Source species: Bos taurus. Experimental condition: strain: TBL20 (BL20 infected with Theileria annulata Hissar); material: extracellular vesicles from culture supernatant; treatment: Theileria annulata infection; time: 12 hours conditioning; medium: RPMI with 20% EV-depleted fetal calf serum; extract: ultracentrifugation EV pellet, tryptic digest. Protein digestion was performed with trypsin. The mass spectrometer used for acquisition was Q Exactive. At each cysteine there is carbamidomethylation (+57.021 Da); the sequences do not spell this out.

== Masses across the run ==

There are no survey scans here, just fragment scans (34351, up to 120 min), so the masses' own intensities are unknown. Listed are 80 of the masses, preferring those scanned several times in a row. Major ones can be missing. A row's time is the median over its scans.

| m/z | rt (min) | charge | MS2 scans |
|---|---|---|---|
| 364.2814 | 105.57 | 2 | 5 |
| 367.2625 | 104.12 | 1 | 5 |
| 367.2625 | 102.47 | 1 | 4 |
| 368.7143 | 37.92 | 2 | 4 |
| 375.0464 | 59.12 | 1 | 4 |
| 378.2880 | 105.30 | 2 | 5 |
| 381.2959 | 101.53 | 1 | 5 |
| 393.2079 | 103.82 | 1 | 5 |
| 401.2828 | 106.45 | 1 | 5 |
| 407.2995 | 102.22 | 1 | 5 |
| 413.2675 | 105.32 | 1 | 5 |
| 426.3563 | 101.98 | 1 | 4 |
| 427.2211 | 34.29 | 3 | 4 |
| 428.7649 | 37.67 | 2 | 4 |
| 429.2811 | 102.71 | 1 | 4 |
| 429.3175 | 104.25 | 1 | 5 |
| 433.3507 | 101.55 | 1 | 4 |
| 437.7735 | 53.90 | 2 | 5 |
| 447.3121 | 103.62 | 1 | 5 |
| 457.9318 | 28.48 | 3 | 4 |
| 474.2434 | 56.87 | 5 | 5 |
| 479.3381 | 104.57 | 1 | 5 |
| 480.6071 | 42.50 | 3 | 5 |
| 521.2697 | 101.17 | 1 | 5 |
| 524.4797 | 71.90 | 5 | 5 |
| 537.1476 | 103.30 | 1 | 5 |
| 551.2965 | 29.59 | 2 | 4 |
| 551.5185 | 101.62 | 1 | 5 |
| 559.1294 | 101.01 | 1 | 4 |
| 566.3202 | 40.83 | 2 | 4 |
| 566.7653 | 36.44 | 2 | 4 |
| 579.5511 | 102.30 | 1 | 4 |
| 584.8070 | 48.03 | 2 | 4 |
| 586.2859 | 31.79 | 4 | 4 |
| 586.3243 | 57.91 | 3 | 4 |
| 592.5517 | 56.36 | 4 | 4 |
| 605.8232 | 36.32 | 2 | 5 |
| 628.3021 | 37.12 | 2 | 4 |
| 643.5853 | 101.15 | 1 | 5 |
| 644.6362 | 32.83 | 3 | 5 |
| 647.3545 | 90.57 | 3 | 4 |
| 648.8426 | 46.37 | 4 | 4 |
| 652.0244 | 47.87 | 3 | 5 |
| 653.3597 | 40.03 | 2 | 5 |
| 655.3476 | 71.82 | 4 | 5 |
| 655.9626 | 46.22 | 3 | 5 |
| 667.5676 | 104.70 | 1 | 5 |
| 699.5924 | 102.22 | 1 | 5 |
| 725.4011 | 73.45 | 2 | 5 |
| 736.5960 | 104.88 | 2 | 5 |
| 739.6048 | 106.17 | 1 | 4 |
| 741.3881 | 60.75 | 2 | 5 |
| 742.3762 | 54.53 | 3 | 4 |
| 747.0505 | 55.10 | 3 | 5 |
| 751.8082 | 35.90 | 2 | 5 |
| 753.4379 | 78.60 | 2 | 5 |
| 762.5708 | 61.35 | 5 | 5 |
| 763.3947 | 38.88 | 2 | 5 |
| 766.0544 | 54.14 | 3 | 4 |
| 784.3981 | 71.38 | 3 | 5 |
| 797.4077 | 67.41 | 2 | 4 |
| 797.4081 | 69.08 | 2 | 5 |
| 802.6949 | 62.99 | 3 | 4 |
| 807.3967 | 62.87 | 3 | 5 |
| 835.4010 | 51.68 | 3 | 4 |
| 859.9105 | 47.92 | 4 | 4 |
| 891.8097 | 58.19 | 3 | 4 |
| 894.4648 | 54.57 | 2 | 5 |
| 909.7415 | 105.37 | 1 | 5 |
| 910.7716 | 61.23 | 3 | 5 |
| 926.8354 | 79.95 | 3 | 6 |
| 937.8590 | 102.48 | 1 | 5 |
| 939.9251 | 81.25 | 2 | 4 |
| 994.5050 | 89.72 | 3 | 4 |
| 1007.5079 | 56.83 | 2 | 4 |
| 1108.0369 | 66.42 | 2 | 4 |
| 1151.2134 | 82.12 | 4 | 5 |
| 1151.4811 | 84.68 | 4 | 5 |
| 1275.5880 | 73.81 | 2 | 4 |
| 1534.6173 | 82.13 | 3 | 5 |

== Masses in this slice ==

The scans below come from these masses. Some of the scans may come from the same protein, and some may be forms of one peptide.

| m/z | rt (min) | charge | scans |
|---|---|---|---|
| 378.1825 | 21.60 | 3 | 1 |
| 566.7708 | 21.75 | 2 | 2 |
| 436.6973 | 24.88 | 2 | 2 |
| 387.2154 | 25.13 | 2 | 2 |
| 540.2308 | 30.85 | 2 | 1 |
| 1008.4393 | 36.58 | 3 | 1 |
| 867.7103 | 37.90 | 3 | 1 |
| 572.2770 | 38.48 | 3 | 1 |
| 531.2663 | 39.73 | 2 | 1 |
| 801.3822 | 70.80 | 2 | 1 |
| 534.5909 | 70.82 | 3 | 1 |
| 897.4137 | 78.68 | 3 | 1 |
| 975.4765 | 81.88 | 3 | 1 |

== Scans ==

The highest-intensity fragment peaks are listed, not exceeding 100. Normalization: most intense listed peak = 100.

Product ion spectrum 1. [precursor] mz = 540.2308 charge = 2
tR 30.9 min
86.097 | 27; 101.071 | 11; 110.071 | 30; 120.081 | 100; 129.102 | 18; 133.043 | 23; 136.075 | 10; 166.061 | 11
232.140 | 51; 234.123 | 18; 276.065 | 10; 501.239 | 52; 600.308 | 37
Candidates:
1) FGCDVGPDGR | 0.90
Source protein: MHC class 1 (HD1, Q30289)
Annotation: imm F (120.081) | imm C(cam) (133.043) | y_2 (232.140) | internal CD (276.065) | y_5 (501.239) | y_6 (600.308)

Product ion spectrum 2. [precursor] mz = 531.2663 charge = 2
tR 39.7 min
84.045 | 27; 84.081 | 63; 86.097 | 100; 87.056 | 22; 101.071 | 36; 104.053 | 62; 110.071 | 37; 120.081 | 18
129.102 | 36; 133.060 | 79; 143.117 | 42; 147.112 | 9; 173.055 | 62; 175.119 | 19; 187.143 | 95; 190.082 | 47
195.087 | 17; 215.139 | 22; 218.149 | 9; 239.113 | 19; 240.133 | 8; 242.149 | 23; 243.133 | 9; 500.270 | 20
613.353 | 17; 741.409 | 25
Candidates:
1) KELELQMGN | 0.99
Source protein: Thyroxine-binding globulin (SERPINA7, Q9TT36)
Annotation: imm E-H2O (84.045) | imm K-NH3 (84.081) | imm L/I (86.097) | imm N (87.056) | imm Q (101.071) | imm M (104.053) | y_1 (133.060) | y_2-NH3 (173.055) | y_2 (190.082) | internal EL-CO (215.139) | b_2-H2O (240.133) | internal LQ (242.149) | internal EL (243.133) | b_4 (500.270) | b_5 (613.353) | b_6 (741.409)

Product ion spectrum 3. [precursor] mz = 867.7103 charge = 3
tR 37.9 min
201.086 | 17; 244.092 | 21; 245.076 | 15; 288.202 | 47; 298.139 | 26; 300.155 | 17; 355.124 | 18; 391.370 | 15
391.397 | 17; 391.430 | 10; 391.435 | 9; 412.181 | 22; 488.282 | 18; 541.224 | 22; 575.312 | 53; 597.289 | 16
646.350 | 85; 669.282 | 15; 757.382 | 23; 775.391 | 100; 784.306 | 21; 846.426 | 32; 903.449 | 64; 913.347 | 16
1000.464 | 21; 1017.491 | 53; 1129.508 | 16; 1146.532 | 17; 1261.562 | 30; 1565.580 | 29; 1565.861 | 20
Candidates:
1) VAEPAENEQDEQDENGAEASAELR | 0.99
Source protein: Moesin (MSN, Q2HJ49)
Annotation: internal AE (201.086) | internal EN (244.092) | internal DE (245.076) | y_2 (288.202) | internal AEP (298.139) | b_3 (300.155) | internal PAEN (412.181) | y_4 (488.282) | internal PAENE (541.224) | y_5 (575.312) | b_6 (597.289) | y_6 (646.350) | internal PAENEQ (669.282) | y_7-H2O (757.382) | y_7 (775.391) | y_8 (846.426) | y_9 (903.449) | y_10-NH3 (1000.464) | y_10 (1017.491) | y_11-NH3 (1129.508) | y_11 (1146.532) | y_12 (1261.562)

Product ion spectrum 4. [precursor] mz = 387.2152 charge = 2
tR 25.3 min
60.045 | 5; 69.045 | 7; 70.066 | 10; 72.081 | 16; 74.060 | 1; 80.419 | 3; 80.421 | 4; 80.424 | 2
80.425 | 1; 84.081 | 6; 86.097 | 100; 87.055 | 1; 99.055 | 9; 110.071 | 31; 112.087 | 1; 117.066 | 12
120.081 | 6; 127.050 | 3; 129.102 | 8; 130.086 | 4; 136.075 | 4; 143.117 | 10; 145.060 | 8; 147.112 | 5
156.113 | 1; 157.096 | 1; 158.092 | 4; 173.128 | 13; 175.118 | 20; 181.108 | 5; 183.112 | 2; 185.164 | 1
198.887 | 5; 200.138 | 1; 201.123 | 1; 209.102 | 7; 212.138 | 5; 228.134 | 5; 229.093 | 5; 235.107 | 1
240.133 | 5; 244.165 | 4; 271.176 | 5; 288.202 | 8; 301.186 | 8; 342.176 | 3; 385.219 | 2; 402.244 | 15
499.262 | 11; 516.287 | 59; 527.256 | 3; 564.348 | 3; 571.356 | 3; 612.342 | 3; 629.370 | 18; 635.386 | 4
Candidates:
1) GSLNNLR | 0.99
Source protein: MHC class 1 (HD1, Q30289)
Annotation: imm S (60.045) | imm L/I (86.097) | imm N (87.055) | imm R-NH3 (112.087) | a_2 (117.066) | b_2-H2O (127.050) | b_2 (145.060) | y_1-NH3 (158.092) | internal SL-CO (173.128) | y_1 (175.118) | internal SL-H2O (183.112) | internal LN-CO (200.138) | internal SL (201.123) | internal LN (228.134) | internal NN (229.093) | b_3-H2O (240.133) | y_2-NH3 (271.176) | y_2 (288.202) | internal LNN (342.176) | y_3-NH3 (385.219) | y_3 (402.244) | y_4-NH3 (499.262) | y_4 (516.287) | y_5-NH3 (612.342) | y_5 (629.370)

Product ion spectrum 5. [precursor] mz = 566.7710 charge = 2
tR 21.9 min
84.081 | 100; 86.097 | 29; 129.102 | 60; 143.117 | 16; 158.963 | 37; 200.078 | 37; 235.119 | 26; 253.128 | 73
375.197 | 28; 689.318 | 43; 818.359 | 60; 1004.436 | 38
Candidates:
1) KWEAAGDAER | 0.90
Source protein: MHC class 1 (HD1, Q30289)
Annotation: imm K-NH3 (84.081) | y_3 (375.197) | y_7 (689.318) | y_8 (818.359) | y_9 (1004.436)

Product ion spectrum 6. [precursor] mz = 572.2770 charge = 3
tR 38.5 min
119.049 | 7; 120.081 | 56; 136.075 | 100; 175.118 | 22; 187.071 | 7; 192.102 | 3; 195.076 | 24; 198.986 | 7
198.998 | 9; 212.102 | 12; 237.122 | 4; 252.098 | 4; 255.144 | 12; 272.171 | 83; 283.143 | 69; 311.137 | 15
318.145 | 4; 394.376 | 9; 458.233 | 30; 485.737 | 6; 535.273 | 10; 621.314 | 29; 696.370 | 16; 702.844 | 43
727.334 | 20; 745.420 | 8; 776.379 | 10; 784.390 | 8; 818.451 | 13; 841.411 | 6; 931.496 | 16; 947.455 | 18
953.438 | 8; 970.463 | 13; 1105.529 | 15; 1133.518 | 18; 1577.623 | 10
Candidates:
1) YFYTAVSRPGDGEPR | 0.99
Source protein: MHC class 1 (HD1, Q30289)
Annotation: imm F (120.081) | imm Y (136.075) | y_1 (175.118) | internal GE (187.071) | y_2-NH3 (255.144) | y_2 (272.171) | a_2 (283.143) | b_2 (311.137) | y_4 (458.233) | y_9++ (485.737) | y_10++ (535.273) | y_12++ (621.314) | y_13++ (702.844) | y_7 (727.334) | y_14++ (776.379) | y_9-NH3 (953.438) | y_9 (970.463)

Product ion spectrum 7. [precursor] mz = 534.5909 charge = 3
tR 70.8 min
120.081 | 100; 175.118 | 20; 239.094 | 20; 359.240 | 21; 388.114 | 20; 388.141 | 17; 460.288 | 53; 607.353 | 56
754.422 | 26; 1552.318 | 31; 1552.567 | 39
Candidates:
1) SSMNVEEAFFTLAR | 0.90
Source protein: Ras-related protein Rab-8B (RAB8B, Q2HJI8)
Annotation: imm F (120.081) | y_1 (175.118) | y_3 (359.240) | y_4 (460.288) | y_5 (607.353) | y_6 (754.422)

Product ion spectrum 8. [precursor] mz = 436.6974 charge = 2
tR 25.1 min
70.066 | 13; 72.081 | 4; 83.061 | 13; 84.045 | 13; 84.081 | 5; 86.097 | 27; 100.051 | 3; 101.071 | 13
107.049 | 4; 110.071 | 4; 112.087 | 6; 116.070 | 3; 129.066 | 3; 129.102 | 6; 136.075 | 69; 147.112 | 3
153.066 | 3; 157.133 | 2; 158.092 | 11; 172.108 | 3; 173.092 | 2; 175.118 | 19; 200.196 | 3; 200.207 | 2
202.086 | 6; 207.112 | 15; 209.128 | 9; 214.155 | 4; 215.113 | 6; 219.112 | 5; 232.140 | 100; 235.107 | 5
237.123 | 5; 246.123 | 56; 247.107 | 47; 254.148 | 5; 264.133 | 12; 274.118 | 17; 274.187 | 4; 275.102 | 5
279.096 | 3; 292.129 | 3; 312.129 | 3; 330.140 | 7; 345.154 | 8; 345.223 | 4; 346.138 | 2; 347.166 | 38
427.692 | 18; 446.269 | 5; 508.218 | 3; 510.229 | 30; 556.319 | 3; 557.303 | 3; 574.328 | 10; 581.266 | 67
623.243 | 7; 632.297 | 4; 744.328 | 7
Candidates:
1) QYAYDGR | 0.99
Source protein: MHC class 1 (HD1, Q30289)
Annotation: imm Q-NH3 (84.045) | a_1 (101.071) | imm R-NH3 (112.087) | imm Y (136.075) | y_1-NH3 (158.092) | y_1 (175.118) | internal YA-CO (207.112) | y_2-NH3 (215.113) | y_2 (232.140) | internal YA (235.107) | y_4-NH3++ (247.107) | a_2 (264.133) | b_2-H2O (274.118) | b_2-NH3 (275.102) | internal YD (279.096) | b_2 (292.129) | y_3-NH3 (330.140) | b_3-H2O (345.154) | b_3-NH3 (346.138) | y_3 (347.166) | p-H2O++ (427.692) | b_4-H2O (508.218) | y_4 (510.229) | y_5 (581.266) | b_5-H2O (623.243) | y_6 (744.328)

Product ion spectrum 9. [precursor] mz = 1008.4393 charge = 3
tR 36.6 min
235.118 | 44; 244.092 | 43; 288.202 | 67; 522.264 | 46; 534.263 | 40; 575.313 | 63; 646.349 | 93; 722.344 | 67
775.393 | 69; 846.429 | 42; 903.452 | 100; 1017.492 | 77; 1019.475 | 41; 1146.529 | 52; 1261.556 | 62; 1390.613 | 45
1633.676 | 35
Compared with scan 3, the neutral mass is about 422.19 Da heavier. Recurring here: scan 3's y_5, y_6, y_7, y_8, y_9, y_10, y_11 and y_12. Moved by the same mass: that scan's b_3 to 722.344 (b_7 here), b_6 to 1019.475 (b_10 here).
Candidates:
1) STPHVAEPAENEQDEQDENGAEASAELR | 0.90
Source protein: Moesin (MSN, Q2HJ49)
Annotation: internal PH (235.118) | internal EN (244.092) | y_2 (288.202) | b_5 (522.264) | internal PHVAE (534.263) | y_5 (575.313) | y_6 (646.349) | b_7 (722.344) | y_7 (775.393) | y_8 (846.429) | y_9 (903.452) | y_10 (1017.492) | b_10 (1019.475) | y_11 (1146.529) | y_12 (1261.556) | b_13 (1390.613) | y_15 (1633.676)

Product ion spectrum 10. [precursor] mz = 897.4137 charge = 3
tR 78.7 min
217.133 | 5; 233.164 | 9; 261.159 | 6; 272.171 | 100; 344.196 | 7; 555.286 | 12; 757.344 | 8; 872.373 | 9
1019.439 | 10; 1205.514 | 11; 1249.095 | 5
Candidates:
1) FITVGYVDDTQFVWFDSDAPDPR | 0.90
Source protein: MHC class 1 (HD1, Q30289)
Annotation: a_2 (233.164) | b_2 (261.159) | y_2 (272.171) | b_3-H2O (344.196) | y_5 (555.286) | y_7 (757.344) | y_8 (872.373) | y_9 (1019.439) | y_10 (1205.514)

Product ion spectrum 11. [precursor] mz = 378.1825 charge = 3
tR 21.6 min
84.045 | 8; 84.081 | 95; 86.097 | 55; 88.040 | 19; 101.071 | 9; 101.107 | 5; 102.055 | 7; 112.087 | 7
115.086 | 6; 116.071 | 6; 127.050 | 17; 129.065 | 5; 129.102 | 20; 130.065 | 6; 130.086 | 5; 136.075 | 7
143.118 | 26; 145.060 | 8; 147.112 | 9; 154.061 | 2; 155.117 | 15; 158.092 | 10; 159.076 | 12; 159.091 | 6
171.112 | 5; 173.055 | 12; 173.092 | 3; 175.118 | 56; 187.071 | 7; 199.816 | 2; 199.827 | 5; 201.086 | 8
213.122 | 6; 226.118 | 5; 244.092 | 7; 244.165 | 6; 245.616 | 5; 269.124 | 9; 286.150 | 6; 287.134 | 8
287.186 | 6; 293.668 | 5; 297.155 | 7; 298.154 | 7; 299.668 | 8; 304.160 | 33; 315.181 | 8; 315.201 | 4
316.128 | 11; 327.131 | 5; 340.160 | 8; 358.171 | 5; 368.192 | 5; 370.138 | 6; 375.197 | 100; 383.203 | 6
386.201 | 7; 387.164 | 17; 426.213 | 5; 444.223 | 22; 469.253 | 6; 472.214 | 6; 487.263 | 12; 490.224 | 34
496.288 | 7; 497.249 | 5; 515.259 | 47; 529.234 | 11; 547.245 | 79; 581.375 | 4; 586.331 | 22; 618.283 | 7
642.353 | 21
Candidates:
1) KWEAAGDAER | 0.99
Source protein: MHC class 1 (HD1, Q30289)
Annotation: imm E-H2O (84.045) | imm K-NH3 (84.081) | imm D (88.040) | internal AG-CO (101.071) | a_1 (101.107) | imm E (102.055) | imm R-NH3 (112.087) | internal AG (129.065) | internal GD-CO (145.060) | b_2++ (158.092) | internal DA-CO (159.076) | imm W (159.091) | internal GD (173.055) | internal EA-CO (173.092) | y_1 (175.118) | internal DA (187.071) | internal EA (201.086) | internal AGD (244.092) | y_4++ (245.616) | y_2-H2O (286.150) | y_2-NH3 (287.134) | a_2 (287.186) | b_2-NH3 (298.154) | y_2 (304.160) | b_2 (315.181) | internal WE (316.128) | y_3-NH3 (358.171) | y_3 (375.197) | internal WEA (387.164) | b_3-H2O (426.213) | b_3 (444.223) | y_4-H2O (472.214) | a_4 (487.263) | y_4 (490.224) | b_4-H2O (497.249) | b_4 (515.259) | y_5-H2O (529.234) | y_5 (547.245) | y_6 (618.283)

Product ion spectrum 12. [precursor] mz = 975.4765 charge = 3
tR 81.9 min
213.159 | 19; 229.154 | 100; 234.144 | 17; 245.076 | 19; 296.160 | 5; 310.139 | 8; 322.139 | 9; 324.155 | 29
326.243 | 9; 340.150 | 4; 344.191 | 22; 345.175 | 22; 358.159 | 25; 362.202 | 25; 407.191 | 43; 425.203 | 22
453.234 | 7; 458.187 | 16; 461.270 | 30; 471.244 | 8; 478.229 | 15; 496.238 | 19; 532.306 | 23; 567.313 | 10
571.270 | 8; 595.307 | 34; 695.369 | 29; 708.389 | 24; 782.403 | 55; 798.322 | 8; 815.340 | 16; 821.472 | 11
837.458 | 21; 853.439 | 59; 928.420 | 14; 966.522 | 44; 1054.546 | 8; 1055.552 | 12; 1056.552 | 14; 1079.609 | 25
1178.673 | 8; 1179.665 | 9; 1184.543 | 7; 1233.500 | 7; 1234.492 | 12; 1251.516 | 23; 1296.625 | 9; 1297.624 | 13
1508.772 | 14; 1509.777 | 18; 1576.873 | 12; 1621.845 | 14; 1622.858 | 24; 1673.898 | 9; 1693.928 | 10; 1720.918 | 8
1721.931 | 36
Candidates:
1) EDILNDDIYCPPETAVLLASYAVQSK | 0.99
Source protein: Moesin (MSN, Q2HJ49)
Annotation: internal VL (213.159) | y_2 (234.144) | b_2 (245.076) | internal ASY (322.139) | internal PPE (324.155) | internal VLL (326.243) | b_3-H2O (340.150) | y_3-H2O (344.191) | y_3-NH3 (345.175) | b_3 (358.159) | y_3 (362.202) | internal PPET (425.203) | b_4-H2O (453.234) | internal LNDD (458.187) | y_4 (461.270) | b_4 (471.244) | internal PPETA (496.238) | y_5 (532.306) | internal PPETAV (595.307) | y_6 (695.369) | y_7 (782.403) | b_7 (815.340) | y_16++ (837.458) | y_8 (853.439) | b_8 (928.420) | y_9 (966.522) | y_19++ (1055.552) | y_10 (1079.609) | y_11 (1178.673) | b_10-H2O (1233.500) | b_10-NH3 (1234.492) | b_10 (1251.516) | y_16 (1673.898)

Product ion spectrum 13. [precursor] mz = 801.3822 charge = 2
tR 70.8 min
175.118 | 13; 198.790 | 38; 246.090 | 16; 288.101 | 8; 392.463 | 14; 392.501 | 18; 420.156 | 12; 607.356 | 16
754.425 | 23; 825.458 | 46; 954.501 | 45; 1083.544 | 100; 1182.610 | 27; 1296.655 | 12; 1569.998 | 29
Same neutral mass as scan 7, at another charge and at about the same time. Shared peaks include scan 7's y_1, y_5 and y_6.
Candidates:
1) SSMNVEEAFFTLAR | 0.99
Source protein: Ras-related protein Rab-8B (RAB8B, Q2HJI8)
Annotation: y_1 (175.118) | internal MN (246.090) | b_3-H2O (288.101) | b_4 (420.156) | y_5 (607.356) | y_6 (754.425) | y_7 (825.458) | y_8 (954.501) | y_9 (1083.544) | y_10 (1182.610) | y_11 (1296.655)

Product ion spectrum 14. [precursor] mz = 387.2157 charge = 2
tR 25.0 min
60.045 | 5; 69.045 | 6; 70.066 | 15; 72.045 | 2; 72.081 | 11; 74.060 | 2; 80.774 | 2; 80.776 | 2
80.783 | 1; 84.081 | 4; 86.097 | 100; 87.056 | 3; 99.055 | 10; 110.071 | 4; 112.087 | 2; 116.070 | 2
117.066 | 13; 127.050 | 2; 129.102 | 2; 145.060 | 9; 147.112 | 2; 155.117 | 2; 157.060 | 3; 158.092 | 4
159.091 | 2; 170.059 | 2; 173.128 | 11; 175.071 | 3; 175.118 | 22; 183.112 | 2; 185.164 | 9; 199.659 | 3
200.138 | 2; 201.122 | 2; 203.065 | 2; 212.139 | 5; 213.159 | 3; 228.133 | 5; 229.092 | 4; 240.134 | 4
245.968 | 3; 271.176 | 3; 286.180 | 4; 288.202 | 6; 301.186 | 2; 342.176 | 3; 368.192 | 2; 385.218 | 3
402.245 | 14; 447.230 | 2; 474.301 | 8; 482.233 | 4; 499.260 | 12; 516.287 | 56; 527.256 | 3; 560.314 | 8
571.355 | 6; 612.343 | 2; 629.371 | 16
The same precursor as scan 4 and at about the same time. The peaks in common include that scan's b_2, y_1, y_2, y_3, y_4 and y_5.
Candidates:
1) GSLNNLR | 0.99
Source protein: MHC class 1 (HD1, Q30289)
Annotation: imm S (60.045) | imm L/I (86.097) | imm N (87.056) | imm R-NH3 (112.087) | a_2 (117.066) | b_2-H2O (127.050) | b_2 (145.060) | y_1-NH3 (158.092) | internal SL-CO (173.128) | y_1 (175.118) | internal SL-H2O (183.112) | internal LN-CO (200.138) | internal SL (201.122) | internal LN (228.133) | internal NN (229.092) | b_3-H2O (240.134) | y_2-NH3 (271.176) | y_2 (288.202) | internal LNN (342.176) | y_3-NH3 (385.218) | y_3 (402.245) | y_4-NH3 (499.260) | y_4 (516.287) | y_5-NH3 (612.343) | y_5 (629.371)

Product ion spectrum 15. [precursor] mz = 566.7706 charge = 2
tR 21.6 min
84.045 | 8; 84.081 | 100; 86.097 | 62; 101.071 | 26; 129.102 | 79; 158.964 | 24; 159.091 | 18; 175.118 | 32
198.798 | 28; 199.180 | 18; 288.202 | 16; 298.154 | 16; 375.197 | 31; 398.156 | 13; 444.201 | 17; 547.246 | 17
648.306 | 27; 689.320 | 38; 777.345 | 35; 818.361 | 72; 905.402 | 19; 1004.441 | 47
The same precursor as scan 5 and at about the same time. The peaks in common include that scan's y_3, y_7, y_8 and y_9.
Candidates:
1) KWEAAGDAER | 0.99
Source protein: MHC class 1 (HD1, Q30289)
Annotation: imm E-H2O (84.045) | imm K-NH3 (84.081) | imm W (159.091) | y_1 (175.118) | b_2-NH3 (298.154) | y_3 (375.197) | y_5 (547.246) | y_7 (689.320) | y_8 (818.361) | y_9 (1004.441)

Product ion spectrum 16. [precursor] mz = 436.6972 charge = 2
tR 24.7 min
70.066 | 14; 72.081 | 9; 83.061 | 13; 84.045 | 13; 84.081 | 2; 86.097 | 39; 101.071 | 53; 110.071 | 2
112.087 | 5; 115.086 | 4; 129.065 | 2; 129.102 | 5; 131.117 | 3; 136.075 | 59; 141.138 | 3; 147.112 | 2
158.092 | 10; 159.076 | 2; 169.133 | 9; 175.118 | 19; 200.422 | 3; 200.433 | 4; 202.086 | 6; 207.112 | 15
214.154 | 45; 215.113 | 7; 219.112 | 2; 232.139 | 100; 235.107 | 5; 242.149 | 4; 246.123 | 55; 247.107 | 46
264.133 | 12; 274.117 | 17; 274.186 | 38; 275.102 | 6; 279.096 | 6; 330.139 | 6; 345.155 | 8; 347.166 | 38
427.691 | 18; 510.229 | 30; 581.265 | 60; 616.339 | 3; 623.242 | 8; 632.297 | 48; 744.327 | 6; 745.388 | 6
Same precursor as scan 8 and at about the same time. The peaks in common include that scan's y_1, y_2, y_3, y_4, y_5 and y_6.
Candidates:
1) QYAYDGR | 0.99
Source protein: MHC class 1 (HD1, Q30289)
Annotation: imm Q-NH3 (84.045) | a_1 (101.071) | imm R-NH3 (112.087) | imm Y (136.075) | y_1-NH3 (158.092) | y_1 (175.118) | internal YA-CO (207.112) | y_2-NH3 (215.113) | y_2 (232.139) | internal YA (235.107) | y_4-NH3++ (247.107) | a_2 (264.133) | b_2-H2O (274.117) | b_2-NH3 (275.102) | internal YD (279.096) | y_3-NH3 (330.139) | b_3-H2O (345.155) | y_3 (347.166) | p-H2O++ (427.691) | y_4 (510.229) | y_5 (581.265) | b_5-H2O (623.242) | y_6 (744.327)

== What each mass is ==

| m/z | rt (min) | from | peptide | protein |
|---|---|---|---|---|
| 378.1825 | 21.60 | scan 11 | KWEAAGDAER | HD1 |
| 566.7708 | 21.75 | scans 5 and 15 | KWEAAGDAER | HD1 |
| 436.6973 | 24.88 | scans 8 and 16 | QYAYDGR | HD1 |
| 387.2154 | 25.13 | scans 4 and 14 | GSLNNLR | HD1 |
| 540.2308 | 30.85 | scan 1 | FGCDVGPDGR | HD1 |
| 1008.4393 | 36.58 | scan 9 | STPHVAEPAENEQDEQDENGAEASAELR | MSN |
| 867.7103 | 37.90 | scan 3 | VAEPAENEQDEQDENGAEASAELR | MSN |
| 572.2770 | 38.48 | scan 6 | YFYTAVSRPGDGEPR | HD1 |
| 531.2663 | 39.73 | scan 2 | KELELQMGN | SERPINA7 |
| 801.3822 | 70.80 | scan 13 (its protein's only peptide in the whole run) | SSMNVEEAFFTLAR | RAB8B (rests on one peptide) |
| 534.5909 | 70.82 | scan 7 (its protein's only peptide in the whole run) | SSMNVEEAFFTLAR | RAB8B (rests on one peptide) |
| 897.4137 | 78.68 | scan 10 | FITVGYVDDTQFVWFDSDAPDPR | HD1 |
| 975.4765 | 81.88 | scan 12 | EDILNDDIYCPPETAVLLASYAVQSK | MSN |

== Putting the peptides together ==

- Scans 1, 4, 5, 6, 8, 10, 11, 14, 15 and 16: 6 peptides of MHC class 1 (HD1, Q30289). These scans cover residues 31-68, 100-106, 123-132, 139-145 and 170-179 of its 361 residues.
- Scans 3, 9 and 12: 3 peptides of Moesin (MSN, Q2HJ49). These scans cover residues 108-133 and 468-495 of its 577 residues.